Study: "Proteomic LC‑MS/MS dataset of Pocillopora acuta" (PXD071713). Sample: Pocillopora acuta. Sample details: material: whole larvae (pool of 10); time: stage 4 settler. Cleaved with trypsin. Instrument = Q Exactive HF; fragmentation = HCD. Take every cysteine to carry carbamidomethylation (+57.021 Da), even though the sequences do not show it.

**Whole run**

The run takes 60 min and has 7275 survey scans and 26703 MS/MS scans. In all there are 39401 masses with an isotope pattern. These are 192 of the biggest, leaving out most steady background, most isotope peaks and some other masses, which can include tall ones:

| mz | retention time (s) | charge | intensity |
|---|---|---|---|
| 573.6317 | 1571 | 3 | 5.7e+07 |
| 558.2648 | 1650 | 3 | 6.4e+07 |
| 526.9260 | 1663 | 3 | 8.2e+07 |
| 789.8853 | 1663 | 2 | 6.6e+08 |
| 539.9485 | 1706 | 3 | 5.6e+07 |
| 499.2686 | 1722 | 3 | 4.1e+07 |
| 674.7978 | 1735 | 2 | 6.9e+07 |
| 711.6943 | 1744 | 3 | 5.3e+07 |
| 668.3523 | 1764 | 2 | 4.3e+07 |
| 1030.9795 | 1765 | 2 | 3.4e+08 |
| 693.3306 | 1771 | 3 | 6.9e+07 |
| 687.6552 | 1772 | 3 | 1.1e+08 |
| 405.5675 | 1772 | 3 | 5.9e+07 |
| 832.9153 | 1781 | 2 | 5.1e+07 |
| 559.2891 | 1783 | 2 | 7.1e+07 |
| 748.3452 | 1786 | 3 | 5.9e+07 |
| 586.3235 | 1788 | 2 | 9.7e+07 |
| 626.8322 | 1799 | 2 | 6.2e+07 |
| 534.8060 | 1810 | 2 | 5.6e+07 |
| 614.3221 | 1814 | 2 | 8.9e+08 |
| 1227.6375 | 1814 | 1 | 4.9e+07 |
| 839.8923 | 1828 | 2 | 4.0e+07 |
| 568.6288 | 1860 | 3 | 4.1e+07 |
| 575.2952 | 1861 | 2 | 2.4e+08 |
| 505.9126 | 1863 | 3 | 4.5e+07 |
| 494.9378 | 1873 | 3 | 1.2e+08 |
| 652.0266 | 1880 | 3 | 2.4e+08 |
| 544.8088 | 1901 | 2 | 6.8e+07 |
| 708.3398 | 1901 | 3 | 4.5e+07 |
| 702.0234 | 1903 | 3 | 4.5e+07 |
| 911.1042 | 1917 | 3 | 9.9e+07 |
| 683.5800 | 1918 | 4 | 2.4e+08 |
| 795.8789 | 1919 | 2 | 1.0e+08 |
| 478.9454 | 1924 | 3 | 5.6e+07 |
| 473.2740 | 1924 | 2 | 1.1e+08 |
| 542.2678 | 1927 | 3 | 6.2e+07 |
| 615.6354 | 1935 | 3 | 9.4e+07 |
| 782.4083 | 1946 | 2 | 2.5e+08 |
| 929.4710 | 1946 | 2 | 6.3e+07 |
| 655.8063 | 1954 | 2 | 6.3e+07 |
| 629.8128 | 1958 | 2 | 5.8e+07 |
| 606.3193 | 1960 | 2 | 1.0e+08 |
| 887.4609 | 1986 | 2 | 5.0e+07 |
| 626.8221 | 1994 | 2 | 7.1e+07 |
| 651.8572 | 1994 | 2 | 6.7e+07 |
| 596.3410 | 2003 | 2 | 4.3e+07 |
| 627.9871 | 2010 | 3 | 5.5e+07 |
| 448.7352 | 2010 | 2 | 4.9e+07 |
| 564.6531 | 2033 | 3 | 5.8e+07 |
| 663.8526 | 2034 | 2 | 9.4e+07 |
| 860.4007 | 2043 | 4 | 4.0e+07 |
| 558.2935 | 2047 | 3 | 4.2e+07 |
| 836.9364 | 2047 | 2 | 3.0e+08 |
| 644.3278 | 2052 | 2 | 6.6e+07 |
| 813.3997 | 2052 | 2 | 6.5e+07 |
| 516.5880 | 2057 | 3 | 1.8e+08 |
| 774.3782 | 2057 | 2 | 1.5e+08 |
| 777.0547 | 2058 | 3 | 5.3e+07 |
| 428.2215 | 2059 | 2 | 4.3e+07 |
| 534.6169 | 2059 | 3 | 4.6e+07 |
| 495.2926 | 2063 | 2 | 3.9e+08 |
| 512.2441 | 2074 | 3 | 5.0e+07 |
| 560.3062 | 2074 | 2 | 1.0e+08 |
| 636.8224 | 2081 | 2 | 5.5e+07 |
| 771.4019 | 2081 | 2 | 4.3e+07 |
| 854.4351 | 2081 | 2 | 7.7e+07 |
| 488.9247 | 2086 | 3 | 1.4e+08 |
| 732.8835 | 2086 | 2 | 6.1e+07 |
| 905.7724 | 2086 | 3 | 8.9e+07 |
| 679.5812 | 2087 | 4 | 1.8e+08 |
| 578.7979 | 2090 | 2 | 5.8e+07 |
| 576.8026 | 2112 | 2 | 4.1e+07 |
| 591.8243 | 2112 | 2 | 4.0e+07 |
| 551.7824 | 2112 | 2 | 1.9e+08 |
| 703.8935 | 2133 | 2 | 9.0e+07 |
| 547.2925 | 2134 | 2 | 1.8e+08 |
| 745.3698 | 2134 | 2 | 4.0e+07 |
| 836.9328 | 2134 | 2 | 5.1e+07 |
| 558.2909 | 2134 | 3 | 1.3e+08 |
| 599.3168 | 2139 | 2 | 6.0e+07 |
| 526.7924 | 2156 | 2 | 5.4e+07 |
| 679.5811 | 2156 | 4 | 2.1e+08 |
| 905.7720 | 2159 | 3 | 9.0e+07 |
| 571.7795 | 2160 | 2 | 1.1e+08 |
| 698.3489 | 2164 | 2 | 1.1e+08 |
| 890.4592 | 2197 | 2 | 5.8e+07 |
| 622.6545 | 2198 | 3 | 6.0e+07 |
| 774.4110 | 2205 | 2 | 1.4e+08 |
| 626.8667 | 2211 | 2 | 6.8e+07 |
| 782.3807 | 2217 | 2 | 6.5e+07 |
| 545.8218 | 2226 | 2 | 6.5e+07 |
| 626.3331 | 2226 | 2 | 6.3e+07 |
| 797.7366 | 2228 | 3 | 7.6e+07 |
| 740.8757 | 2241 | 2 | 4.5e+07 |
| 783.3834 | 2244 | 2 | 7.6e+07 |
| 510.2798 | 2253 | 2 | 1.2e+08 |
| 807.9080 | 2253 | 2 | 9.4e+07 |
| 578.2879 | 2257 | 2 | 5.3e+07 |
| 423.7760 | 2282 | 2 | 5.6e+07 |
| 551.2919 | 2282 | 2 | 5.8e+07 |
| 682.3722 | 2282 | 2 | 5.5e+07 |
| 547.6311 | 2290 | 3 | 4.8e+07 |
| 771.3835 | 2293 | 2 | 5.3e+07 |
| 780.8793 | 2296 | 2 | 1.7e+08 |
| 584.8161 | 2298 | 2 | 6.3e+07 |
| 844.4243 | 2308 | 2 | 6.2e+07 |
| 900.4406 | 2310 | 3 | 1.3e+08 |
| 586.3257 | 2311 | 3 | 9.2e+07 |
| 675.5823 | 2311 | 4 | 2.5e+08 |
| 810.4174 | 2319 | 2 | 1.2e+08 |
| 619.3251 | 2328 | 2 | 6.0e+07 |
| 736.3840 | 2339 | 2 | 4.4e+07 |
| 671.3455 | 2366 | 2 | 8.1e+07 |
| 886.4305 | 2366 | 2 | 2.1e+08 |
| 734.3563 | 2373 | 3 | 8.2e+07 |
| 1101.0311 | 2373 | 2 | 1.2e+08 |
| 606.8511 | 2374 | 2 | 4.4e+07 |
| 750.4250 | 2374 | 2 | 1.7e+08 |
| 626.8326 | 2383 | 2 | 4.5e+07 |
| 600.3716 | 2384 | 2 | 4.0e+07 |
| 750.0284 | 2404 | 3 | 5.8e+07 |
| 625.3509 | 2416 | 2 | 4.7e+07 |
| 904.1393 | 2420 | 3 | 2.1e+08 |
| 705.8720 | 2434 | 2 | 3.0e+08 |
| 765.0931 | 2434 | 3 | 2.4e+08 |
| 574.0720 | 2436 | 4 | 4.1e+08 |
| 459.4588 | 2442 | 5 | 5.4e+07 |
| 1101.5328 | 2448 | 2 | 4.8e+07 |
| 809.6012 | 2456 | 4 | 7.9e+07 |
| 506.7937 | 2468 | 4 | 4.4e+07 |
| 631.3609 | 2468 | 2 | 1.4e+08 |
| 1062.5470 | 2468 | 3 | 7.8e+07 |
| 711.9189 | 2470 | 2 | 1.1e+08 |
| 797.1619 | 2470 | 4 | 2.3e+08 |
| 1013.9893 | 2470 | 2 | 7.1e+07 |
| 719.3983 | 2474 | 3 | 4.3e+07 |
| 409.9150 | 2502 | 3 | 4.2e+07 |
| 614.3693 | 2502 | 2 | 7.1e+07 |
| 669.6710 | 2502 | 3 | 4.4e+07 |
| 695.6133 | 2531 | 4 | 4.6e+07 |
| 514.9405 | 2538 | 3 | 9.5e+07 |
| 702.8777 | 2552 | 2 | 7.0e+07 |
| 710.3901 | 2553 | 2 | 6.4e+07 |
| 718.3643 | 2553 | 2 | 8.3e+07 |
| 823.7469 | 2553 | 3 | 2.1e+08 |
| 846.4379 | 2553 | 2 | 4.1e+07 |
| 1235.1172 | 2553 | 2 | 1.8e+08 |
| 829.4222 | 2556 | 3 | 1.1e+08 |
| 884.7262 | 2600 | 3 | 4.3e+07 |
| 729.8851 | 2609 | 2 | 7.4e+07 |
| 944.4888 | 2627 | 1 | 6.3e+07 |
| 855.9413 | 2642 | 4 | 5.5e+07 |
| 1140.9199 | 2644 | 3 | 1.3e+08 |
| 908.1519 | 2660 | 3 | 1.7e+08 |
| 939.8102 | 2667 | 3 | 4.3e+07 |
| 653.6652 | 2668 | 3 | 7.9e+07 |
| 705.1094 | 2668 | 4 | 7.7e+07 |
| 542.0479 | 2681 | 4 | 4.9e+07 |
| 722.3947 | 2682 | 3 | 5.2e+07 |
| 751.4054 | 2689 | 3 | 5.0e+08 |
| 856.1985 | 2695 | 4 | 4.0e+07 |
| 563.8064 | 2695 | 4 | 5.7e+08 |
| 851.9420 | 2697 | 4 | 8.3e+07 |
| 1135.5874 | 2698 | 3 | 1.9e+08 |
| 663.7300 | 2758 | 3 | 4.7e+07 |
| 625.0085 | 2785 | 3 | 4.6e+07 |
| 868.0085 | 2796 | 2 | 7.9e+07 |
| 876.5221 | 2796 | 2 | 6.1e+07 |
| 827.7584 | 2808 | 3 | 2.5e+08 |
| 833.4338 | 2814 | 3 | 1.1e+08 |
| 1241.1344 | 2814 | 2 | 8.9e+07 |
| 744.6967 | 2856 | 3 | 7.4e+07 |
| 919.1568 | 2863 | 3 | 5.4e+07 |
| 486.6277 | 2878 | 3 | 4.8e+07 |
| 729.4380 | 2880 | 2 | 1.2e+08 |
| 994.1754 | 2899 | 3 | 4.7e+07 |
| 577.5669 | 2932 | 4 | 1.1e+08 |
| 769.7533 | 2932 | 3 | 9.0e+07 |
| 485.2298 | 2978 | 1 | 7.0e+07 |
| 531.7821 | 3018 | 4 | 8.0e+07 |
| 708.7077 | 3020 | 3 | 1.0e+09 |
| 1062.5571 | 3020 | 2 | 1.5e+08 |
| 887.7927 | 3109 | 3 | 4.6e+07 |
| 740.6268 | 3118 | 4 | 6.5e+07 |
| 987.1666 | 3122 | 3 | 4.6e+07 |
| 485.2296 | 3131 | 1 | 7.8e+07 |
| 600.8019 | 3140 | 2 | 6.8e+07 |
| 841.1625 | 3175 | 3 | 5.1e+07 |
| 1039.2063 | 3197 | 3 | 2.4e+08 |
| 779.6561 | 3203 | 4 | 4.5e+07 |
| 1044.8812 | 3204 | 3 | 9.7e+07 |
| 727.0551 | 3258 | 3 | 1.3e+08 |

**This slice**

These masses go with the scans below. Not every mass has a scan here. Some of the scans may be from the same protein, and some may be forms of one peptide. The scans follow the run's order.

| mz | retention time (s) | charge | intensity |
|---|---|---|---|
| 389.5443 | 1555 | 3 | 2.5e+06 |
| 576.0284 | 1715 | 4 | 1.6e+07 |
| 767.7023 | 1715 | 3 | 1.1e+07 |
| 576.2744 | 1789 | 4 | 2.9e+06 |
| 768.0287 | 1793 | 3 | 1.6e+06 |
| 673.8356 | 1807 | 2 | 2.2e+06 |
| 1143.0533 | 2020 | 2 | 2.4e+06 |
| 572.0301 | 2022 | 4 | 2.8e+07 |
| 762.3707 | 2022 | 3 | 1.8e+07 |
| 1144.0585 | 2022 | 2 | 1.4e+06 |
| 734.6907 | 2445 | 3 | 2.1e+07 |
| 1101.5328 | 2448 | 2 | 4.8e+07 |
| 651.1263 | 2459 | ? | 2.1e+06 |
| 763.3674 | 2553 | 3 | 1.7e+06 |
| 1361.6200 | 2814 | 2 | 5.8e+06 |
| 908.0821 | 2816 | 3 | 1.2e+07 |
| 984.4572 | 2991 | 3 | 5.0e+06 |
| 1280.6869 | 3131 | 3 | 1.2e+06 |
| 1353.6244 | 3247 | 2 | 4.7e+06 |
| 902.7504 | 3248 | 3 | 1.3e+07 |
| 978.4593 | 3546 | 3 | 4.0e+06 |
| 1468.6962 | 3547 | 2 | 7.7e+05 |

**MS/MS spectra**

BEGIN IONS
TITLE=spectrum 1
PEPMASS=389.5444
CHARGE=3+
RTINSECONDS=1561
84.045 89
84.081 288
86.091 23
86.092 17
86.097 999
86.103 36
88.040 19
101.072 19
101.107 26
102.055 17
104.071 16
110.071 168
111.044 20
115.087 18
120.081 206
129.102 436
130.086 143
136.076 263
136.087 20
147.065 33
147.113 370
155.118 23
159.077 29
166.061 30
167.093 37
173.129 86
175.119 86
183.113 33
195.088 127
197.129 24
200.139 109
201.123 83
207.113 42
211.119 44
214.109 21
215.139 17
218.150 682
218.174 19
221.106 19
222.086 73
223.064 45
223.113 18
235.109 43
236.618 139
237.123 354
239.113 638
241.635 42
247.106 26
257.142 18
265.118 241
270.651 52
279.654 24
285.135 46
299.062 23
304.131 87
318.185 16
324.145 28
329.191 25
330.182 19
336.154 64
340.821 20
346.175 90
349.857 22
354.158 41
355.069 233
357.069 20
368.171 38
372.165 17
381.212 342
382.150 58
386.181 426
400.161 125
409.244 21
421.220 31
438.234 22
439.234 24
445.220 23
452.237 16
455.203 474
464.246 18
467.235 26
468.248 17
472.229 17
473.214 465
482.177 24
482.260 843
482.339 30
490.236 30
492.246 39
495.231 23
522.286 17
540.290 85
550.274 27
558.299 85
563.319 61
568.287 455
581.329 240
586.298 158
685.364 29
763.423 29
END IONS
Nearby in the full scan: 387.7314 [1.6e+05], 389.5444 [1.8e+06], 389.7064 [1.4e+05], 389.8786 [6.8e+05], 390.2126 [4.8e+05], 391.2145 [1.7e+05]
Fragment ions: 86.097 [Imm-L/I], 482.260 [y4], 218.150 [y2], 239.113 [b2], 455.203 [b4-H2O], 473.214 [b4], 568.287 [b5-H2O], 129.102 [y1-H2O], 386.181 [b3], 147.113 [y1], 237.123 [TY-CO internal], 381.212 [y3], 84.081 [Imm-K-NH3], 136.076 [Imm-Y], 265.118 [TY internal], 581.329 [y5], 120.081 [Imm-F], 110.071 [Imm-H], 586.298 [b5], 130.086 [y1-NH3], 200.139 [y2-H2O], 558.299 [a5], 201.123 [y2-NH3], 336.154 [TYA internal], 563.319 [y5-H2O], 285.135 [HF internal], 211.119 [a2], 235.109 [FS internal], 241.635 [y4++], 207.113 [FS-CO internal], 354.158 [HFS-H2O internal], 368.171 [b3-H2O], 685.364 [b6], 101.107 [Imm-K], 247.106 [TY-H2O internal], 445.220 [a4], 221.106 [b2-H2O], 464.246 [y4-H2O], 257.142 [HF-CO internal], 372.165 [HFS internal]
Assignment: THFSIVTYAK (confidence 0.99)

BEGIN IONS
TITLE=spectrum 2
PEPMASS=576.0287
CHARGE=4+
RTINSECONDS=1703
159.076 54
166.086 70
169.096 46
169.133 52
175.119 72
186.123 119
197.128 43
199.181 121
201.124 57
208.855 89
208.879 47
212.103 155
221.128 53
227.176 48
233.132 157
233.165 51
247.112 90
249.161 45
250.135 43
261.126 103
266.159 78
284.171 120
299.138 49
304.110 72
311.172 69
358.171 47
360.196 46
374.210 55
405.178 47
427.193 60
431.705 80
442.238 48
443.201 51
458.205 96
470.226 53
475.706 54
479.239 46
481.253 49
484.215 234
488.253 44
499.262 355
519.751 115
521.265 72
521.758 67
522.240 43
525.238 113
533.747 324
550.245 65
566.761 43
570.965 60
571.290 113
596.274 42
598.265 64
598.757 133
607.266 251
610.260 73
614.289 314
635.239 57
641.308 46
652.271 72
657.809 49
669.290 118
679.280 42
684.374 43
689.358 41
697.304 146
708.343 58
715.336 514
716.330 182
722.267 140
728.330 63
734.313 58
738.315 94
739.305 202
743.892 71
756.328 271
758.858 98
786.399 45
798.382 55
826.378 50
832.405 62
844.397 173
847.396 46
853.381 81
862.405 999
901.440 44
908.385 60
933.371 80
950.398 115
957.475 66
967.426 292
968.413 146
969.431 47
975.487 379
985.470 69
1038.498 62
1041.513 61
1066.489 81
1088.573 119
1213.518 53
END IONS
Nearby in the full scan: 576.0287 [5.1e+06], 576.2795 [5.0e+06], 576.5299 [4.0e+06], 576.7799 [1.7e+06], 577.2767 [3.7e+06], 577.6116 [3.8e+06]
Fragment ions: 862.405 [y8], 715.336 [y7], 975.487 [y9], 499.262 [y5], 533.747 [b10++], 614.289 [y6], 967.426 [b9], 756.328 [b7], 607.266 [b11++], 484.215 [b9++], 739.305 [b7-NH3], 233.132 [M[Oxidation]I-CO internal], 212.103 [PN internal], 598.757 [b11-NH3++], 199.181 [II-CO internal], 284.171 [y2], 1088.573 [y10], 669.290 [b6], 950.398 [b9-NH3], 525.238 [b10-NH3++], 571.290 [PNVM[Oxidation]I internal], 261.126 [M[Oxidation]I internal], 458.205 [PNVM[Oxidation] internal], 738.315 [b7-H2O], 247.112 [VM[Oxidation] internal], 853.381 [b8], 1066.489 [b10], 431.705 [y8++], 266.159 [y2-H2O], 652.271 [b6-NH3], 311.172 [PNV internal], 957.475 [y9-H2O], 598.265 [b11-H2O++], 728.330 [a7], 1038.498 [a10], 427.193 [b8++], 374.210 [M[Oxidation]II internal], 475.706 [b9-NH3++], 159.076 [GT internal], 1213.518 [b11], 443.201 [b4], 299.138 [y6-NH3++], 481.253 [y5-H2O], 442.238 [y4], 227.176 [II internal], 358.171 [y7++], 360.196 [VM[Oxidation]I internal], 479.239 [y9-H2O++], 488.253 [y9++], 250.135 [y5++], 684.374 [PNVM[Oxidation]II internal], 522.240 [b5-H2O], 596.274 [y6-H2O]
Assignment: NGDRPESPNVM[Oxidation]IIFTDGGTHK (confidence 0.99)

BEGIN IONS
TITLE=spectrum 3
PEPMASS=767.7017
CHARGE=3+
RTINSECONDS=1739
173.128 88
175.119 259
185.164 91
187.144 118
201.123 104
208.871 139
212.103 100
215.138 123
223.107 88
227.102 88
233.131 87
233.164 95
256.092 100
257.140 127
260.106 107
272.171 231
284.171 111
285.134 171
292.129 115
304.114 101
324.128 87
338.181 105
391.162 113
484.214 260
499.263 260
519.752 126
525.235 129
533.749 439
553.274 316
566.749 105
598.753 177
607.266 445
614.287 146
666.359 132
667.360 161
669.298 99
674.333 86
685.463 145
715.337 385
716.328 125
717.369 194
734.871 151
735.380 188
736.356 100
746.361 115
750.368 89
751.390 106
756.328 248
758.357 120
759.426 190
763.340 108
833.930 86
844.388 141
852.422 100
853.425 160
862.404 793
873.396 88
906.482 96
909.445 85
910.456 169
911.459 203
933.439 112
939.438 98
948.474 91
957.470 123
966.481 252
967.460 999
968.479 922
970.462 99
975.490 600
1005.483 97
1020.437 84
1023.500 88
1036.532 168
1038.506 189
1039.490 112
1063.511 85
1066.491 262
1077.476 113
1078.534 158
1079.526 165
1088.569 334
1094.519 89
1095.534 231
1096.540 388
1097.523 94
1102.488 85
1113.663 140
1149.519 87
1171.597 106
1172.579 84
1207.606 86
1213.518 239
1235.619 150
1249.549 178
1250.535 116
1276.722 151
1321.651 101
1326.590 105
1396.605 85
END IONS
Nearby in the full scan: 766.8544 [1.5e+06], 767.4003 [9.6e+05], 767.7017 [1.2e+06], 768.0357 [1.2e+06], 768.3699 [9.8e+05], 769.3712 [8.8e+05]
Same neutral mass as scan 2, at another charge. Recurring here: that scan's b11++, y2, y5, y6, y7, y8, y9 and y10.
Fragment ions: 862.404 [y8], 975.490 [y9], 607.266 [b11++], 533.749 [b10++], 715.337 [y7], 1088.569 [y10], 1066.491 [b10], 484.214 [b9++], 499.263 [y5], 756.328 [b7], 1213.518 [b11], 598.753 [b11-NH3++], 1235.619 [y11], 614.287 [y6], 844.388 [y8-H2O], 525.235 [b10-NH3++], 957.470 [y9-H2O], 284.171 [y2], 669.298 [b6]
Assignment: NGDRPESPNVM[Oxidation]IIFTDGGTHK (confidence 0.99)

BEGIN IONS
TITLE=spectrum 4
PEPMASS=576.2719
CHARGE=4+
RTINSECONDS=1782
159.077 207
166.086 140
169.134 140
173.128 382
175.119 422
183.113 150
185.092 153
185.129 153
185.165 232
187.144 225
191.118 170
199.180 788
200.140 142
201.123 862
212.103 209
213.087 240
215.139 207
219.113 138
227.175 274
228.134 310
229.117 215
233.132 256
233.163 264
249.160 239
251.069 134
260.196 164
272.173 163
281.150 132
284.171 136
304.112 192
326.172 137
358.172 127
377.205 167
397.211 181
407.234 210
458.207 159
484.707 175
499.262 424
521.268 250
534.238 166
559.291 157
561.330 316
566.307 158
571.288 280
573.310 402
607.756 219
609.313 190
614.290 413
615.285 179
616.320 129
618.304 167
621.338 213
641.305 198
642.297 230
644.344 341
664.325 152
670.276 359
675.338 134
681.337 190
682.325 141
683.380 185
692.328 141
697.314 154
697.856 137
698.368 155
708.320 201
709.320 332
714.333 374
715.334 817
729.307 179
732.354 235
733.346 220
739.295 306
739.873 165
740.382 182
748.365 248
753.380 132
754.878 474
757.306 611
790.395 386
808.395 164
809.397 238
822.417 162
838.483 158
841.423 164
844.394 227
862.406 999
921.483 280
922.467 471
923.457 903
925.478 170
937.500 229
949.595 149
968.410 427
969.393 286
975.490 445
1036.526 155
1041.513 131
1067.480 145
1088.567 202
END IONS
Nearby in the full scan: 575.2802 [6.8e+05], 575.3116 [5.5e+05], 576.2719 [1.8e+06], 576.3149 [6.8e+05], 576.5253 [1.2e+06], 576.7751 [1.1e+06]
Compared with scan 2, the neutral mass is about 0.97 Da heavier. The peaks in common include that scan's y2, y5, y6, y7, y7++, y8, y9 and y10. Moved by the same mass, divided by the ion's charge: that scan's b6 to 670.276, b7 to 757.306, b9 to 968.410, b9++ to 484.707, b10 to 1067.480.
Fragment ions: 862.406 [y8], 715.334 [y7], 757.306 [b7], 975.490 [y9], 968.410 [b9], 499.262 [y5], 614.290 [y6], 670.276 [b6], 739.295 [b7-H2O], 571.288 [PNVM[Oxidation]I internal], 844.394 [y8-H2O], 607.756 [b11++], 1088.567 [y10], 609.313 [y11-H2O++], 484.707 [b9++], 618.304 [y11++], 534.238 [b10++], 808.395 [y15-NH3++], 458.207 [PNVM[Oxidation] internal], 697.314 [y7-H2O], 1067.480 [b10], 284.171 [y2], 358.172 [y7++]
Assignment: N[Deamidated]GDRPESPNVM[Oxidation]IIFTDGGTHK (confidence 0.90)

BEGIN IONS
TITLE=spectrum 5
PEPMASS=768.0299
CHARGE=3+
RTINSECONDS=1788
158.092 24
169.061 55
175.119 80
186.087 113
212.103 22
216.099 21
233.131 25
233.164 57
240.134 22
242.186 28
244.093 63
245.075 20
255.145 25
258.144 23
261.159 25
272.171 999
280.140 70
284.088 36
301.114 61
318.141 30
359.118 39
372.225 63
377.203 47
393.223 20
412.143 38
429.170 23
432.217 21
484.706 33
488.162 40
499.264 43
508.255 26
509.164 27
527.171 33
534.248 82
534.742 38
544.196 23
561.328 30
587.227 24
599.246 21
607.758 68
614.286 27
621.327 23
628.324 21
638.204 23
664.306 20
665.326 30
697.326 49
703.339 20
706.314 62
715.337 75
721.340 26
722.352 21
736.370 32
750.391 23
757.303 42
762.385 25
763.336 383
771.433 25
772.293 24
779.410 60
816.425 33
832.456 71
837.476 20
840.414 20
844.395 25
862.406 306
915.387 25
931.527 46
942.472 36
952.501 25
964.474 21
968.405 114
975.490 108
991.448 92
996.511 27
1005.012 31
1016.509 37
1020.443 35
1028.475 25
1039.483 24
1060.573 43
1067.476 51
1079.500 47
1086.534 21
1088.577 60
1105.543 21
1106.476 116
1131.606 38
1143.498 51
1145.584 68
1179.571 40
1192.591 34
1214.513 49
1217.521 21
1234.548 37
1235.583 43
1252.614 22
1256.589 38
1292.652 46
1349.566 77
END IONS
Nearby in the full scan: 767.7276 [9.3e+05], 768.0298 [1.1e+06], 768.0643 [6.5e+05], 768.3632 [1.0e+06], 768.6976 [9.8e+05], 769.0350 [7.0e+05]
The same neutral mass as scan 4, in a different charge state and at about the same time. Shared peaks include that scan's b10++, b11++, y5, y6, y7, y8, y9 and y10.
Fragment ions: 862.406 [y8], 968.405 [b9], 975.490 [y9], 534.248 [b10++], 715.337 [y7], 607.758 [b11++], 1088.577 [y10], 1067.476 [b10], 697.326 [y7-H2O], 1214.513 [b11], 499.264 [y5], 757.303 [b7], 484.706 [b9++], 614.286 [y6], 844.395 [y8-H2O], 1039.483 [a10], 216.099 [GGT internal], 599.246 [b11-NH3++], 664.306 [b12++]
Assignment: N[Deamidated]GDRPESPNVM[Oxidation]IIFTDGGTHK (confidence 0.85) or something else (confidence 0.15)

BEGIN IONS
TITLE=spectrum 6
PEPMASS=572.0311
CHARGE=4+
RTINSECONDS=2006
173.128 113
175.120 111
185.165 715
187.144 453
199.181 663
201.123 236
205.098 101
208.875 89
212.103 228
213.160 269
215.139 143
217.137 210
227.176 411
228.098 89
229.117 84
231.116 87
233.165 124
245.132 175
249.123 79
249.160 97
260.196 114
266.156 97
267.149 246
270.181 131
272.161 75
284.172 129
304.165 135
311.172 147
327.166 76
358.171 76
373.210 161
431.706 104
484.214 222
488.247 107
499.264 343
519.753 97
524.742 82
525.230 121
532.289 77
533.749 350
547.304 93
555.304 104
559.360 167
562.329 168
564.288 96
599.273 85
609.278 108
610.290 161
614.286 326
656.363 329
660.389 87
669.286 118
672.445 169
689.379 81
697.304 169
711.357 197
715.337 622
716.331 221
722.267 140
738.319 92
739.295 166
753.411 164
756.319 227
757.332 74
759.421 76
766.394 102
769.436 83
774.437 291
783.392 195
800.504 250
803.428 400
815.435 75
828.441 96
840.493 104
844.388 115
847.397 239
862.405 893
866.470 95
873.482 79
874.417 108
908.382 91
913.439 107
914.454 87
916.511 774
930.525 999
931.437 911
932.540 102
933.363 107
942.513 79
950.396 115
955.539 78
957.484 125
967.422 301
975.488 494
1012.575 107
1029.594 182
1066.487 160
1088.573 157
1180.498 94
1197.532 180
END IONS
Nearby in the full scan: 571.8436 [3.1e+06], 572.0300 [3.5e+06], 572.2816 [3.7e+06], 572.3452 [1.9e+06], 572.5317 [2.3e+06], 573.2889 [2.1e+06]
Relative to scan 3, the neutral mass is about 15.99 Da lighter. Shared peaks include scan 3's b10++, y2, y5, y6, y7, y8, y9 and y10. Shifted by that mass, divided by the ion's charge: scan 3's b11 to 1197.532, b11++ to 599.273.
Fragment ions: 862.405 [y8], 715.337 [y7], 975.488 [y9], 533.749 [b10++], 499.264 [y5], 614.286 [y6], 967.422 [b9], 267.149 [y2-NH3], 756.319 [b7], 484.214 [b9++], 1197.532 [b11], 739.295 [b7-NH3], 1066.487 [b10], 1088.573 [y10], 311.172 [PNV internal], 284.172 [y2], 957.484 [y9-H2O], 525.230 [b10-NH3++], 844.388 [y8-H2O], 950.396 [b9-NH3], 913.439 [b17-H2O++], 488.247 [y9++], 431.706 [y8++], 1180.498 [b11-NH3], 738.319 [b7-H2O], 599.273 [b11++], 524.742 [b10-H2O++], 358.171 [y7++]
Assignment: NGDRPESPNVMIIFTDGGTHK (confidence 0.99)

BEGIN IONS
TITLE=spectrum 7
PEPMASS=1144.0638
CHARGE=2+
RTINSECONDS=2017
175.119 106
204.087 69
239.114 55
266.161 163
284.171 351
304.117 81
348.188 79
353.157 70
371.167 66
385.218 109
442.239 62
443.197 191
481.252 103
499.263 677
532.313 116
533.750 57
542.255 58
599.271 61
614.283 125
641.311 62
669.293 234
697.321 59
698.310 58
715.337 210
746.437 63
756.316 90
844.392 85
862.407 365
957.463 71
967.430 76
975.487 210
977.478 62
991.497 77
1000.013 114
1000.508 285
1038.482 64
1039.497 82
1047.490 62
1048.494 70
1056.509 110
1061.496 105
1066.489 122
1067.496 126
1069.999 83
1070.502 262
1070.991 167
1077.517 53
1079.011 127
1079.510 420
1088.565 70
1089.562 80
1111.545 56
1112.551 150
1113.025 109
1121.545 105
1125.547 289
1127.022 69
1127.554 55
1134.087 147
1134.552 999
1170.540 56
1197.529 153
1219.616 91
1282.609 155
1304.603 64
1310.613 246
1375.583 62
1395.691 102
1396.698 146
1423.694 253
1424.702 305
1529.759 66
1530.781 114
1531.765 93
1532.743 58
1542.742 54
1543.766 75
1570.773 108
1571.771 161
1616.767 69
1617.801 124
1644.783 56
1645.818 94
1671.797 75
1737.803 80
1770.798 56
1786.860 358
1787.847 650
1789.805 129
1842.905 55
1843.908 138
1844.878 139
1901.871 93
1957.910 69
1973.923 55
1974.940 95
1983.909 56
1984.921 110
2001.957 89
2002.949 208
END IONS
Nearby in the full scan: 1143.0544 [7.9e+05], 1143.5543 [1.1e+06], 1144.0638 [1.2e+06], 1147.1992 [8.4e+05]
Fragment ions: 1134.552 [precursor-NH3++], 499.263 [y5], 862.407 [y8], 1786.860 [b16], 284.171 [y2], 1424.702 [b13 iso1], 1000.508 [y18++ iso1], 1070.502 [b20++ iso1], 1423.694 [b13], 1310.613 [b12], 669.293 [b6], 715.337 [y7], 975.487 [y9], 2002.949 [b19 iso1], 443.197 [b4], 266.161 [y2-H2O], 1571.771 [b14 iso1], 1197.529 [b11], 1843.908 [y17 iso1], 1067.496 [b10 iso1], 614.283 [y6], 1066.489 [b10], 1000.013 [y18++], 1984.921 [b19-NH3], 385.218 [y3], 1570.773 [b14], 1061.496 [b20-NH3++], 481.252 [y5-H2O], 1974.940 [a19 iso1], 1219.616 [y11], 756.316 [b7], 2001.957 [b19], 844.392 [y8-H2O], 1069.999 [b20++], 1089.562 [y10 iso1], 991.497 [y18-NH3++], 967.430 [b9], 1671.797 [b15], 957.463 [y9-H2O], 353.157 [GGTH internal], 1048.494 [b10-H2O], 1088.565 [y10], 1529.759 [y14], 442.239 [y4], 599.271 [b11++], 697.321 [y7-H2O], 698.310 [y7-NH3], 533.750 [b10++], 1983.909 [b19-H2O], 239.114 [TH internal], 1842.905 [y17], 1973.923 [a19], 1077.517 [y20-NH3++]
Assignment: NGDRPESPNVMIIFTDGGTHK as its M+2 isotope (confidence 0.99)

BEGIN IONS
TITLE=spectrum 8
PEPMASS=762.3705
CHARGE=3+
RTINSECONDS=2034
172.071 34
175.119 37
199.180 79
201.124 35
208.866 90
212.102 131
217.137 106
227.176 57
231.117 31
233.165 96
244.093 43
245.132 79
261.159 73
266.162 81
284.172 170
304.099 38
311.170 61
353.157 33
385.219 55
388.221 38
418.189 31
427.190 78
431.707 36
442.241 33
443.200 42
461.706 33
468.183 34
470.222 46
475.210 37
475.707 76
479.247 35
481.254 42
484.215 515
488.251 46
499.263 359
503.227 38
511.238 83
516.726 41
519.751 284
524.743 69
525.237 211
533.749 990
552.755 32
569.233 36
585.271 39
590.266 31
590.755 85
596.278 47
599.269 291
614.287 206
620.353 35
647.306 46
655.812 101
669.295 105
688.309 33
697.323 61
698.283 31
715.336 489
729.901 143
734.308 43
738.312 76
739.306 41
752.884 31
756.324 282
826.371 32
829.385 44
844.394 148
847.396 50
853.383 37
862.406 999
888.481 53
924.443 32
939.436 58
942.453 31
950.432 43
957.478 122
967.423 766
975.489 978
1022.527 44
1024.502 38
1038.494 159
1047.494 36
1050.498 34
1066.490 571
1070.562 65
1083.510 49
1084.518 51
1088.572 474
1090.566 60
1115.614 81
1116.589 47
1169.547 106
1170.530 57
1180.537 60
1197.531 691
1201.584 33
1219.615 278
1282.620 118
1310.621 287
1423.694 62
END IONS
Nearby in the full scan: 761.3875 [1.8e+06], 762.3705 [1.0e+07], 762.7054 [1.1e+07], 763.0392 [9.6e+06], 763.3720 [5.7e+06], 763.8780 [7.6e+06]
The same neutral mass as scan 6, in a different charge state and at about the same time. Shared peaks include that scan's y5, y6, y7, y8, y8++, y9, y9++ and y10.
Fragment ions: 862.406 [y8], 533.749 [b10++], 975.489 [y9], 967.423 [b9], 1197.531 [b11], 1066.490 [b10], 484.215 [b9++], 715.336 [y7], 1088.572 [y10], 499.263 [y5], 599.269 [b11++], 1310.621 [b12], 756.324 [b7], 1219.615 [y11], 525.237 [b10-NH3++], 614.287 [y6], 284.172 [y2], 1038.494 [a10], 844.394 [y8-H2O], 212.102 [PN internal], 957.478 [y9-H2O], 1282.620 [a12], 217.137 [MI-CO internal], 669.295 [b6], 655.812 [b12++], 233.165 [IF-CO internal], 590.755 [b11-NH3++], 266.162 [y2-H2O], 245.132 [MI internal], 199.180 [II-CO internal], 427.190 [b8++], 475.707 [b9-NH3++], 738.312 [b7-H2O], 261.159 [IF internal], 524.743 [b10-H2O++], 1070.562 [y10-H2O], 1423.694 [b13], 697.323 [y7-H2O], 311.170 [PNV internal], 227.176 [II internal], 385.219 [y3], 596.278 [y6-H2O], 488.251 [y9++], 481.254 [y5-H2O], 443.200 [b4], 739.306 [b7-NH3], 475.210 [b9-H2O++], 853.383 [b8], 431.707 [y8++], 479.247 [y9-H2O++], 172.071 [b2], 353.157 [GGTH internal], 442.241 [y4], 231.117 [VM internal], 418.189 [b8-H2O++], 590.266 [b11-H2O++]
Assignment: NGDRPESPNVMIIFTDGGTHK (confidence 0.99)

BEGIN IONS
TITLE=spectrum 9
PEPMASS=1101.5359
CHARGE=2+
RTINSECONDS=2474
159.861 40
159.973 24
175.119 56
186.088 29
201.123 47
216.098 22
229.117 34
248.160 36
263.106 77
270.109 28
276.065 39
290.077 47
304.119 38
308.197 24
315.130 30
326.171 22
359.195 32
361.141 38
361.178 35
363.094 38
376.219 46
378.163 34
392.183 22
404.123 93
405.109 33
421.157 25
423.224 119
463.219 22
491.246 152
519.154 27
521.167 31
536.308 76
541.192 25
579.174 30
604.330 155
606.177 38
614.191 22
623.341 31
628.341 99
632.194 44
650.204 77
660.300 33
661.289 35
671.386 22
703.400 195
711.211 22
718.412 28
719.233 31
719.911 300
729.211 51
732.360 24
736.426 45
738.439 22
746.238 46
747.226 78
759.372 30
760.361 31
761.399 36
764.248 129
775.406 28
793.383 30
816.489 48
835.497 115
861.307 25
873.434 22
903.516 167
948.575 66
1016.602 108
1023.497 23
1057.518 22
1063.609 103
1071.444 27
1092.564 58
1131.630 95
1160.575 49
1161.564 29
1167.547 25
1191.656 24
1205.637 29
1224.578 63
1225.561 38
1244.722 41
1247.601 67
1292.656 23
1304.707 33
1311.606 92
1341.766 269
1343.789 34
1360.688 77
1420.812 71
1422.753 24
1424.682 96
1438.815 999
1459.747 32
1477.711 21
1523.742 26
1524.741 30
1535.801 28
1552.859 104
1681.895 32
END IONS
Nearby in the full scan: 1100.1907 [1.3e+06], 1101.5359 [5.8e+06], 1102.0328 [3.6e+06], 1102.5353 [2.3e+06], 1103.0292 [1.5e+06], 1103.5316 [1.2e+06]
Fragment ions: 1438.815 [y13], 719.911 [y13++], 1341.766 [y12], 703.400 [y6], 903.516 [y8], 604.330 [y5], 491.246 [y4], 764.248 [b7], 423.224 [PPLD internal], 1016.602 [y9], 1552.859 [y14], 1131.630 [y10], 404.123 [CEN internal], 747.226 [b7-NH3], 650.204 [b6], 536.308 [PPLDI internal], 1420.812 [y13-H2O], 816.489 [y7], 201.123 [IS internal], 376.219 [y3], 746.238 [b7-H2O], 632.194 [b6-H2O], 1244.722 [y11], 276.065 [DC internal], 363.094 [SDC internal], 248.160 [y2], 229.117 [LD internal], 405.109 [DCE internal], 359.195 [y3-NH3], 1681.895 [y15], 521.167 [b5], 623.341 [PPLDIS internal], 1071.444 [b10], 519.154 [DCEN internal], 861.307 [b8], 308.197 [PPL internal], 671.386 [y12++], 326.171 [PLD internal]
Assignment: ASSDCENPPLDISIVIDQTK (confidence 0.99)

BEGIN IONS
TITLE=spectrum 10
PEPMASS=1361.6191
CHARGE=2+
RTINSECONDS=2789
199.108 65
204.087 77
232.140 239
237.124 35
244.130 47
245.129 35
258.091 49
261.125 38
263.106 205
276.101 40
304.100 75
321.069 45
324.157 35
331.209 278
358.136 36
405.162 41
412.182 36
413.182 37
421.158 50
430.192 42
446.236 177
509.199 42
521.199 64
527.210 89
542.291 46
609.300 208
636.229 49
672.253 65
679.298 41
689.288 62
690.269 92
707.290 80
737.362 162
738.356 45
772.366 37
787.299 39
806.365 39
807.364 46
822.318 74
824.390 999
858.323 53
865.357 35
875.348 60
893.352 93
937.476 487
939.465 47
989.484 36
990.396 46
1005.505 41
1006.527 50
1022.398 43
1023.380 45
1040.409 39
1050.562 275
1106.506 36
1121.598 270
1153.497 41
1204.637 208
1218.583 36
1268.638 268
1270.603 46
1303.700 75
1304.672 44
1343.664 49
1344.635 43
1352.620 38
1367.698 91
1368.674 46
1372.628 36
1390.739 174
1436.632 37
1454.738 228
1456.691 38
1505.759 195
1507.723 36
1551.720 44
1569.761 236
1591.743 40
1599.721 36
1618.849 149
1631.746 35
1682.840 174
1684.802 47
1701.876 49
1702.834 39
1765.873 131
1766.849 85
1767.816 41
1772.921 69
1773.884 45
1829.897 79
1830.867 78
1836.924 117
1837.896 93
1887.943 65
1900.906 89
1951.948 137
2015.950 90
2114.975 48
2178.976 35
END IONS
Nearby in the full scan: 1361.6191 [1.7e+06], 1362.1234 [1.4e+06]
Fragment ions: 824.390 [y7], 937.476 [y8], 331.209 [y3], 1050.562 [y9], 1121.598 [y10], 1268.638 [y11], 232.140 [y2], 1569.761 [y14], 1454.738 [y13], 1204.637 [y11-CH4SO], 609.300 [y5], 1505.759 [y14-CH4SO], 446.236 [y4], 1390.739 [y13-CH4SO], 1682.840 [y15], 737.362 [y6], 1618.849 [y15-CH4SO], 1951.948 [y18-CH4SO], 1765.873 [y16-CH4SO], 1836.924 [y17-CH4SO], 893.352 [b9], 690.269 [b7-NH3], 1367.698 [y12], 2015.950 [y18], 527.210 [b6-NH3], 1900.906 [y17], 707.290 [b7], 1829.897 [y16], 1303.700 [y12-CH4SO], 822.318 [b8], 689.288 [b7-H2O], 875.348 [b9-H2O], 244.130 [b3], 807.364 [y7-NH3], 1023.380 [b10-NH3], 1022.398 [b10-H2O], 430.192 [b5], 1153.497 [b11], 1040.409 [b10], 806.365 [y7-H2O], 1352.620 [precursor-H2O++], 261.125 [M[Oxidation]L internal], 412.182 [b5-H2O], 358.136 [GADN internal], 2178.976 [y19]
Assignment: SVGADNYDAM[Oxidation]LDSVM[Oxidation]ALISQYDVGR (confidence 0.99)

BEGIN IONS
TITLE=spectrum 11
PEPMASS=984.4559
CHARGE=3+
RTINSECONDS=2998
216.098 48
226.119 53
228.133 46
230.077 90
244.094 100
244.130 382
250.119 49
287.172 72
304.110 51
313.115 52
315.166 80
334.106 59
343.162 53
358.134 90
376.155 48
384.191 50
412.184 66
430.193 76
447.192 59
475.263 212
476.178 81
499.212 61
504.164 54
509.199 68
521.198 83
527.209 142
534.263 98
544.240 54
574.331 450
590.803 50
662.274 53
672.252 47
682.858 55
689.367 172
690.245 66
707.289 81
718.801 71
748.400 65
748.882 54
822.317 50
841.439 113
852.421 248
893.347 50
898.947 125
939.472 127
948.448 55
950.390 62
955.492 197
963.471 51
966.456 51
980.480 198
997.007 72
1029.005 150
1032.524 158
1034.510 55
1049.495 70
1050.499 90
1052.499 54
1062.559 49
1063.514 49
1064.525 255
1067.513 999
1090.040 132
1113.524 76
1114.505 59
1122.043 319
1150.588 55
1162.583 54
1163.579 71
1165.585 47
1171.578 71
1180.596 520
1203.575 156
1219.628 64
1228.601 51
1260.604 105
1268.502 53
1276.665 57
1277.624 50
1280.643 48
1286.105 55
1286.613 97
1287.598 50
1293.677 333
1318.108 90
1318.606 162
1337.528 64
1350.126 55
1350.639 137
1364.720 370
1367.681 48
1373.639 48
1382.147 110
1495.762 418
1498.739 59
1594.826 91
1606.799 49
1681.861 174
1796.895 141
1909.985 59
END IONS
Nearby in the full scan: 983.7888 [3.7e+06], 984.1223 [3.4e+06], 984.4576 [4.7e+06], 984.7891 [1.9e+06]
Fragment ions: 1067.513 [y9], 1180.596 [y10], 574.331 [y5], 1495.762 [y13], 244.130 [b3], 1364.720 [y12], 1293.677 [y11], 1122.043 [y20++], 1064.525 [y19++], 852.421 [y7], 475.263 [y4], 980.480 [y8], 955.492 [y17++], 1681.861 [y15], 689.367 [y6], 1318.606 [y23++ iso1], 1032.524 [y19-CH4SO++], 1203.575 [y21++], 1029.005 [y18++], 527.209 [b6-NH3], 1796.895 [y16], 1090.040 [y20-CH4SO++], 898.947 [y16++], 841.439 [y15++], 1382.147 [y25++], 1260.604 [y22++], 244.094 [GAD internal], 534.263 [y9++], 1286.613 [y23-CH4SO++ iso1], 1594.826 [y14], 230.077 [DN internal], 1318.108 [y23++], 1050.499 [y9-NH3], 358.134 [GADN internal], 707.289 [b7], 315.166 [b4], 430.193 [b5], 1113.524 [y20-NH3++], 287.172 [a4], 997.007 [y18-CH4SO++], 1171.578 [y21-CH4SO++], 1163.579 [y10-NH3], 1049.495 [y9-H2O], 412.184 [b5-H2O], 1337.528 [b13-H2O], 447.192 [DAM[Oxidation]L internal], 1909.985 [y17], 334.106 [DAM[Oxidation] internal], 1276.665 [y11-NH3], 682.858 [y12++], 1286.105 [y23-CH4SO++], 544.240 [b6], 1162.583 [y10-H2O], 226.119 [b3-H2O], 343.162 [VGAD internal], 1268.502 [b12], 1228.601 [y22-CH4SO++], 822.317 [b8], 590.803 [y10++], 216.098 [SQ internal], 376.155 [M[Oxidation]LD internal], 1373.639 [y25-NH3++], 228.133 [VGA internal]
Assignment: SVGADNYDAM[Oxidation]LDSVMALISQYDVGRDK as its M+2 isotope (confidence 0.98)

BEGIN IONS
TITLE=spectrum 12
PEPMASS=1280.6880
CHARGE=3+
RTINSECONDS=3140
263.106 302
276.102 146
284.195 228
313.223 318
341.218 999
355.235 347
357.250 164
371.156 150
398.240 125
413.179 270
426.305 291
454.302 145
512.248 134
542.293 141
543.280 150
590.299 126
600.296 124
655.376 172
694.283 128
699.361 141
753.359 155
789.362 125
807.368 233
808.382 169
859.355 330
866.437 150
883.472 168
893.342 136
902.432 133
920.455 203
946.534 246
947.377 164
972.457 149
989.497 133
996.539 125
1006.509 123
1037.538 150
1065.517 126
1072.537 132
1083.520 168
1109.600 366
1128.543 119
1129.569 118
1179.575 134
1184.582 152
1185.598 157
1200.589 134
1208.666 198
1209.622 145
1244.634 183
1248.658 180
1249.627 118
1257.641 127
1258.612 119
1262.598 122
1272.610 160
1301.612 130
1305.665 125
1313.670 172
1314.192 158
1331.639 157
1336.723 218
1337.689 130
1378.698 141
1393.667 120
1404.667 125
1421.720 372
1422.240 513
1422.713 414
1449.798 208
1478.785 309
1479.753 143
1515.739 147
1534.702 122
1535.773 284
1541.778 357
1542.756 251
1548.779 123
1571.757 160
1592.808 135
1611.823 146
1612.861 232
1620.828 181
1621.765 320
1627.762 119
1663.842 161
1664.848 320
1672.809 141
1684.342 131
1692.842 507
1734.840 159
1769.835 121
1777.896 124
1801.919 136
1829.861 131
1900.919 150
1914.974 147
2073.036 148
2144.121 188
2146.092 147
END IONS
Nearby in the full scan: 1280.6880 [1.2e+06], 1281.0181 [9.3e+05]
Fragment ions: 341.218 [b4], 1422.240 [y25++], 1109.600 [y9], 355.235 [QLI internal], 1664.848 [y30++], 313.223 [a4], 1478.785 [y26++], 426.305 [a5], 946.534 [y8], 284.195 [b3], 1336.723 [y11], 1449.798 [y12], 1208.666 [y10], 1248.658 [y22-H2O++], 655.376 [b8], 883.472 [b10], 357.250 [y3], 1314.192 [y23++], 1037.538 [y18++], 454.302 [b5], 1378.698 [y24++], 1592.808 [y28++], 1684.342 [y31-H2O++], 1257.641 [y22++], 1305.665 [y23-NH3++], 1548.779 [b30-NH3++]
Assignment: IAVGIGSGIDISELQQIASAN[Deamidated]HDVLQVYGYQQLIPK as its M+1 isotope (confidence 0.50) or IAVGIGSGIDISELQ[Deamidated]QIASANHDVLQVYGYQQLIPK as its M+1 isotope (confidence 0.15) or IAVGIGSGIDISELQQIASANHDVLQVYGYQQLIPK as its M+2 isotope (confidence 0.10) or IAVGIGSGIDISELQQ[Deamidated]IASANHDVLQVYGYQQLIPK as its M+1 isotope (confidence 0.10)
A deamidated peptide is hard to tell from a heavier isotope of the unmodified one.

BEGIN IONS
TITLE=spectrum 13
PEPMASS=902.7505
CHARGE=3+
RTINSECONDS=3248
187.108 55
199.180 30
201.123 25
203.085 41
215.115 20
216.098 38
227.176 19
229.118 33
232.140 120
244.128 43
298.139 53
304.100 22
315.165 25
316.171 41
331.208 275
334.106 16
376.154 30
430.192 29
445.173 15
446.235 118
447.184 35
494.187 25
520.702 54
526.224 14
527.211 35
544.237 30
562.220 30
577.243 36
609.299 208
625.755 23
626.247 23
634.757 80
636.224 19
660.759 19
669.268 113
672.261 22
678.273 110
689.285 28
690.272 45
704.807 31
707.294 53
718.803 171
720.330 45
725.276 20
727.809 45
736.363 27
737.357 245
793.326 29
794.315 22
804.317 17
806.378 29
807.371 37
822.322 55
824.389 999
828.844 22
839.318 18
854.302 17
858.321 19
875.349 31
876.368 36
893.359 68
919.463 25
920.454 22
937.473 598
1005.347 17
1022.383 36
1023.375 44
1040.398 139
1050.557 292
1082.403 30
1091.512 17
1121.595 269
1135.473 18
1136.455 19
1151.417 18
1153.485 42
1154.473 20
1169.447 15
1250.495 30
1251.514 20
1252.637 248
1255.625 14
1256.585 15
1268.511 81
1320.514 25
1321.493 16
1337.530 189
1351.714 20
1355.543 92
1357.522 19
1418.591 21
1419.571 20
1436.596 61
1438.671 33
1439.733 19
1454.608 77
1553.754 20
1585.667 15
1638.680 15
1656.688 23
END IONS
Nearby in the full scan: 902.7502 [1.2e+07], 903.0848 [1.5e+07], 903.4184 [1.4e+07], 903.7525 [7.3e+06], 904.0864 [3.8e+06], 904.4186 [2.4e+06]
Compared with scan 10, this peptide measures about 15.99 Da lighter. Recurring here: that scan's y3, y4, y5, y6, y7, y8, y9 and y10. Moved by the same mass: that scan's y11 to 1252.637, y12 to 1351.714, y14 to 1553.754.
Fragment ions: 824.389 [y7], 937.473 [y8], 1050.557 [y9], 331.208 [y3], 1121.595 [y10], 1252.637 [y11], 737.357 [y6], 609.299 [y5], 1337.530 [b13-H2O], 1040.398 [b10], 232.140 [y2], 446.235 [y4], 1355.543 [b13], 1268.511 [b12], 1454.608 [b14], 893.359 [b9], 1436.596 [b14-H2O], 822.322 [b8], 187.108 [b2], 707.294 [b7], 720.330 [y6-NH3], 690.272 [b7-NH3], 1023.375 [b10-NH3], 244.128 [b3], 1153.485 [b11], 203.085 [MA internal], 316.171 [MAL internal], 216.098 [SQ internal], 1022.383 [b10-H2O], 527.211 [b6-NH3], 229.118 [LD internal], 875.349 [b9-H2O], 376.154 [M[Oxidation]LD internal], 544.237 [b6], 199.180 [LI-CO internal], 1250.495 [b12-H2O], 430.192 [b5], 806.378 [y7-H2O], 689.285 [b7-H2O], 919.463 [y8-H2O], 315.165 [b4], 494.187 [SQYD internal], 201.123 [IS internal], 1656.688 [b16], 920.454 [y8-NH3], 1351.714 [y12], 215.115 [y2-NH3], 1553.754 [y14], 227.176 [LI internal], 1136.455 [b11-NH3], 1135.473 [b11-H2O], 804.317 [b8-H2O], 334.106 [DAM[Oxidation] internal], 1638.680 [b16-H2O], 526.224 [b6-H2O]
Assignment: SVGADNYDAM[Oxidation]LDSVMALISQYDVGR (confidence 0.99)

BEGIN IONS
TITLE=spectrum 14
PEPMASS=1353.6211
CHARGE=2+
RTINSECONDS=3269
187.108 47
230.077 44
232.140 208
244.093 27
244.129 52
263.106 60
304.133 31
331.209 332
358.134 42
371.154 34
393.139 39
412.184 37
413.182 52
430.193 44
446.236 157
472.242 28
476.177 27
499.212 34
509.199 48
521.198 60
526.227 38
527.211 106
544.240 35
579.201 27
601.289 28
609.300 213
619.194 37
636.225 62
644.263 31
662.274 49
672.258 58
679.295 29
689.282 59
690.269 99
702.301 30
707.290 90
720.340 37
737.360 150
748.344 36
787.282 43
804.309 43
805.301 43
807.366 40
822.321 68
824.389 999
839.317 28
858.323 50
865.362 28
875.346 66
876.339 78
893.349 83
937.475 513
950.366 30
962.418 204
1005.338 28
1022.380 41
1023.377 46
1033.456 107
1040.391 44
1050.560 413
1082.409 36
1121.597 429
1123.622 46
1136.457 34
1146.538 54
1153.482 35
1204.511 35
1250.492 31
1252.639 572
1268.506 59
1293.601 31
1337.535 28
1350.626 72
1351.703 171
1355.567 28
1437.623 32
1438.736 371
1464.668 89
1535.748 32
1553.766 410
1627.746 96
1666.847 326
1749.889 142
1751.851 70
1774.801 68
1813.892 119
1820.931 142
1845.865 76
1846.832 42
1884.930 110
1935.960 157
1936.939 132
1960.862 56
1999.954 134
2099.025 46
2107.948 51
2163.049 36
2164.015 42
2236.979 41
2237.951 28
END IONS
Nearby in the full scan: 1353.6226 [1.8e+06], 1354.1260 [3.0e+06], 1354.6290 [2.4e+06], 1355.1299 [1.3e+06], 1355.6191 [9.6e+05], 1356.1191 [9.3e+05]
Same neutral mass as scan 13, at another charge and at about the same time. Shared peaks include that scan's y6, y7, y8, y9, y10, y11, y12 and y14.
Fragment ions: 824.389 [y7], 1252.639 [y11], 937.475 [y8], 1121.597 [y10], 1050.560 [y9], 1553.766 [y14], 1438.736 [y13], 331.209 [y3], 1666.847 [y15], 609.300 [y5], 232.140 [y2], 1351.703 [y12], 1935.960 [y18-CH4SO], 446.236 [y4], 737.360 [y6], 1749.889 [y16-CH4SO], 1820.931 [y17-CH4SO], 1999.954 [y18], 1813.892 [y16], 1884.930 [y17], 527.211 [b6-NH3], 690.269 [b7-NH3], 876.339 [b9-NH3], 822.321 [b8], 875.346 [b9-H2O], 1268.506 [b12], 689.282 [b7-H2O], 244.129 [b3], 187.108 [b2], 1023.377 [b10-NH3], 2099.025 [y19-CH4SO], 430.193 [b5], 230.077 [DN internal], 1040.391 [b10], 805.301 [b8-NH3], 804.309 [b8-H2O], 358.134 [GADN internal], 1022.380 [b10-H2O], 807.366 [y7-NH3], 393.139 [DNY internal], 526.227 [b6-H2O], 720.340 [y6-NH3], 412.184 [b5-H2O], 1153.482 [b11], 544.240 [b6], 1204.511 [b12-CH4SO], 1136.457 [b11-NH3], 1535.748 [y14-H2O], 1250.492 [b12-H2O], 1337.535 [b13-H2O], 244.093 [GAD internal]
Assignment: SVGADNYDAM[Oxidation]LDSVMALISQYDVGR (confidence 0.99)

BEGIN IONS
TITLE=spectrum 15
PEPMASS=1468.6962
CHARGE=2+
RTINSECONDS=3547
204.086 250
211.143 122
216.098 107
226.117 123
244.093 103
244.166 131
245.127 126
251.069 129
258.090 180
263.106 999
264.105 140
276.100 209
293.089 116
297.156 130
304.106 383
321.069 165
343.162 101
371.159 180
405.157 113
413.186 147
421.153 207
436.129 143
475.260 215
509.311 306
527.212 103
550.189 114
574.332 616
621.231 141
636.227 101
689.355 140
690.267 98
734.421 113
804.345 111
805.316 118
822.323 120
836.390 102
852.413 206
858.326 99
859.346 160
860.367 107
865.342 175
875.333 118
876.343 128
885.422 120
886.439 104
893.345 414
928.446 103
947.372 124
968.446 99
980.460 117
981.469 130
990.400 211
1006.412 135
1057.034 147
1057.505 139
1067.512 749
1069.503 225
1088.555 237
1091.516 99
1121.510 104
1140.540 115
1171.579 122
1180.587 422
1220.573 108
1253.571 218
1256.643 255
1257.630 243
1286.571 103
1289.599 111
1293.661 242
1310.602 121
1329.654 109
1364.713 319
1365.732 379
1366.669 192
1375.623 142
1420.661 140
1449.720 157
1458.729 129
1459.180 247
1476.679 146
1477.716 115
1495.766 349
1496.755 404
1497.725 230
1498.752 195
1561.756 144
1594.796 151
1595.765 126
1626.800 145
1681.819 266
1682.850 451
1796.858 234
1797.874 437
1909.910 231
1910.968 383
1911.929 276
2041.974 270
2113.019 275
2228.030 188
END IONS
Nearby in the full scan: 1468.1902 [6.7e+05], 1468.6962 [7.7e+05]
Fragment ions: 1067.512 [y9], 574.332 [y5], 1797.874 [y16 iso1], 1180.587 [y10], 893.345 [b9], 1495.766 [y13], 1364.713 [y12], 1681.819 [y15], 1293.661 [y11], 1796.858 [y16], 475.260 [y4], 852.413 [y7], 2228.030 [b21-NH3], 1594.796 [y14], 689.355 [y6], 1006.412 [b10-H2O], 981.469 [y8 iso1], 297.156 [b4-H2O], 876.343 [b9-NH3], 226.117 [b3-H2O], 822.323 [b8], 875.333 [b9-H2O], 805.316 [b8-NH3], 980.460 [y8], 1477.716 [y13-H2O], 527.212 [b6-NH3], 244.093 [GAD internal], 343.162 [VGAD internal], 690.267 [b7-NH3]
Assignment: SVGADNYDAMLDSVMALISQYDVGRDK as its M+3 isotope (confidence 0.99)

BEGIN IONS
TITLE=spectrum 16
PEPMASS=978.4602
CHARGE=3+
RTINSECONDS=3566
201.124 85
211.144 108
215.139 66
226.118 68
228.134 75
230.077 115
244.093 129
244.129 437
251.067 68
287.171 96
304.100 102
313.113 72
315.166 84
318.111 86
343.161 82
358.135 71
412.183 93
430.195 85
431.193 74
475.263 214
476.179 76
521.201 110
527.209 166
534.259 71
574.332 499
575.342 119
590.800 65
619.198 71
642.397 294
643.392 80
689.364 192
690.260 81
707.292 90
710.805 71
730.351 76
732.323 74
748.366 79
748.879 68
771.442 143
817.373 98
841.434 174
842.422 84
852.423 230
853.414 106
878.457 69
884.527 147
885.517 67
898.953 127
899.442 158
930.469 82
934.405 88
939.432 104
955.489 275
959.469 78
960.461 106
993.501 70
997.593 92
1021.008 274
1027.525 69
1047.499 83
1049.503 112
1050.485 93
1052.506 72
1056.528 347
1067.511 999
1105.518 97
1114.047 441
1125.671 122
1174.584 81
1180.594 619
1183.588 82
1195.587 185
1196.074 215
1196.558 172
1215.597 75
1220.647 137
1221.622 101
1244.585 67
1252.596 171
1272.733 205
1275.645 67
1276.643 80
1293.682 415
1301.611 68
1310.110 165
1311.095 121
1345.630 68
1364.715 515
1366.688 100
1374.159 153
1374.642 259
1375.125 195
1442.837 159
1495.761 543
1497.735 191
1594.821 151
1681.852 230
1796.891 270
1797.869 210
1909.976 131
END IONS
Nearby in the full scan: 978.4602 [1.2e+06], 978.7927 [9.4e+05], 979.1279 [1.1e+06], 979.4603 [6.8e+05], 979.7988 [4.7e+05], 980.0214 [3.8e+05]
Compared with scan 10, this peptide measures about 211.14 Da heavier. Shared peaks include scan 10's b3, b5 and b7.
Fragment ions: 1067.511 [y9], 1180.594 [y10], 1495.761 [y13], 1364.715 [y12], 574.332 [y5], 1114.047 [y20++], 244.129 [b3], 1293.682 [y11], 1056.528 [y19++], 955.489 [y17++], 1021.008 [y18++], 1796.891 [y16], 852.423 [y7], 1681.852 [y15], 475.263 [y4], 689.364 [y6], 1195.587 [y21++], 841.434 [y15++], 1252.596 [y22++], 527.209 [b6-NH3], 1310.110 [y23++], 1594.821 [y14], 1909.976 [y17], 244.093 [GAD internal], 898.953 [y16++], 230.077 [DN internal], 1049.503 [y9-H2O], 1105.518 [y20-NH3++], 287.171 [a4], 412.183 [b5-H2O], 1050.485 [y9-NH3], 707.292 [b7], 318.111 [DAM internal], 430.195 [b5], 201.124 [IS internal], 315.166 [b4], 343.161 [VGAD internal], 1276.643 [y11-NH3], 228.134 [VGA internal], 431.193 [DAML internal], 534.259 [y9++], 358.135 [GADN internal], 226.118 [b3-H2O], 1301.611 [y23-NH3++], 1345.630 [y24++], 590.800 [y10++]
Assignment: SVGADNYDAMLDSVMALISQYDVGRDK (confidence 0.99)
Likely also present: GLITQGLFQLLEPAVSIR/2 at m/z 978.07, with 642.397 [y6], 771.442 [y7], 884.527 [y8], 1125.671 [y10], 1272.733 [y11], 1442.837 [y13]

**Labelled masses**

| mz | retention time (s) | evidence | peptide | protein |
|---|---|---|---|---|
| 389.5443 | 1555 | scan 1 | THFSIVTYAK | VWFA domain-containing protein (A0AAU9WQ06) |
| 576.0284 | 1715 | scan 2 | NGDRPESPNVM[Oxidation]IIFTDGGTHK | VWFA domain-containing protein (A0AAU9WQ06) |
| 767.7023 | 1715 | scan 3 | NGDRPESPNVM[Oxidation]IIFTDGGTHK | VWFA domain-containing protein (A0AAU9WQ06) |
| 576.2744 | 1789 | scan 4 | N[Deamidated]GDRPESPNVM[Oxidation]IIFTDGGTHK | VWFA domain-containing protein (A0AAU9WQ06) |
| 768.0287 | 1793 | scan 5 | N[Deamidated]GDRPESPNVM[Oxidation]IIFTDGGTHK | VWFA domain-containing protein (A0AAU9WQ06) |
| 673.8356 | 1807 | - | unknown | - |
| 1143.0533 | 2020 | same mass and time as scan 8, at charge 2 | NGDRPESPNVMIIFTDGGTHK | VWFA domain-containing protein (A0AAU9WQ06) |
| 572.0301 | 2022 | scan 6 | NGDRPESPNVMIIFTDGGTHK | VWFA domain-containing protein (A0AAU9WQ06) |
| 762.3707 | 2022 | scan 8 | NGDRPESPNVMIIFTDGGTHK | VWFA domain-containing protein (A0AAU9WQ06) |
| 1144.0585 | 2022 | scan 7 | NGDRPESPNVMIIFTDGGTHK as its M+2 isotope | VWFA domain-containing protein (A0AAU9WQ06) |
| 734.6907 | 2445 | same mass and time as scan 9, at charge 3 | ASSDCENPPLDISIVIDQTK | VWFA domain-containing protein (A0AAU9WQ06) |
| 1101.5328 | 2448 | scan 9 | ASSDCENPPLDISIVIDQTK | VWFA domain-containing protein (A0AAU9WQ06) |
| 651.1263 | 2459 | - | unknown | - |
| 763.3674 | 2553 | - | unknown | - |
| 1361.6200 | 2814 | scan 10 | SVGADNYDAM[Oxidation]LDSVM[Oxidation]ALISQYDVGR | VWFA domain-containing protein (A0AAU9WQ06) |
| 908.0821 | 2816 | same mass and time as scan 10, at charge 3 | SVGADNYDAM[Oxidation]LDSVM[Oxidation]ALISQYDVGR | VWFA domain-containing protein (A0AAU9WQ06) |
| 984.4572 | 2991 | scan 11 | SVGADNYDAM[Oxidation]LDSVMALISQYDVGRDK as its M+2 isotope | VWFA domain-containing protein (A0AAU9WQ06) |
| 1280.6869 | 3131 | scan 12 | IAVGIGSGIDISELQQIASAN[Deamidated]HDVLQVYGYQQLIPK as its M+1 isotope (uncertain) | a variant or close relative of VWFA domain-containing protein (A0AAU9WQ06) |
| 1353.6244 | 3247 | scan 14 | SVGADNYDAM[Oxidation]LDSVMALISQYDVGR | VWFA domain-containing protein (A0AAU9WQ06) |
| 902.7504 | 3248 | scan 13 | SVGADNYDAM[Oxidation]LDSVMALISQYDVGR | VWFA domain-containing protein (A0AAU9WQ06) |
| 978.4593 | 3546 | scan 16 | SVGADNYDAMLDSVMALISQYDVGRDK | VWFA domain-containing protein (A0AAU9WQ06) |
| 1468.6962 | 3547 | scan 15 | SVGADNYDAMLDSVMALISQYDVGRDK as its M+3 isotope | VWFA domain-containing protein (A0AAU9WQ06) |

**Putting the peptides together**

- Scans 1, 2, 3, 4, 5, 6, 7, 8, 9, 10, 11, 12, 13, 14, 15 and 16: 6 peptides of VWFA domain-containing protein (PMEA_00009234, A0AAU9WQ06, Pocillopora meandrina) or of its close relatives.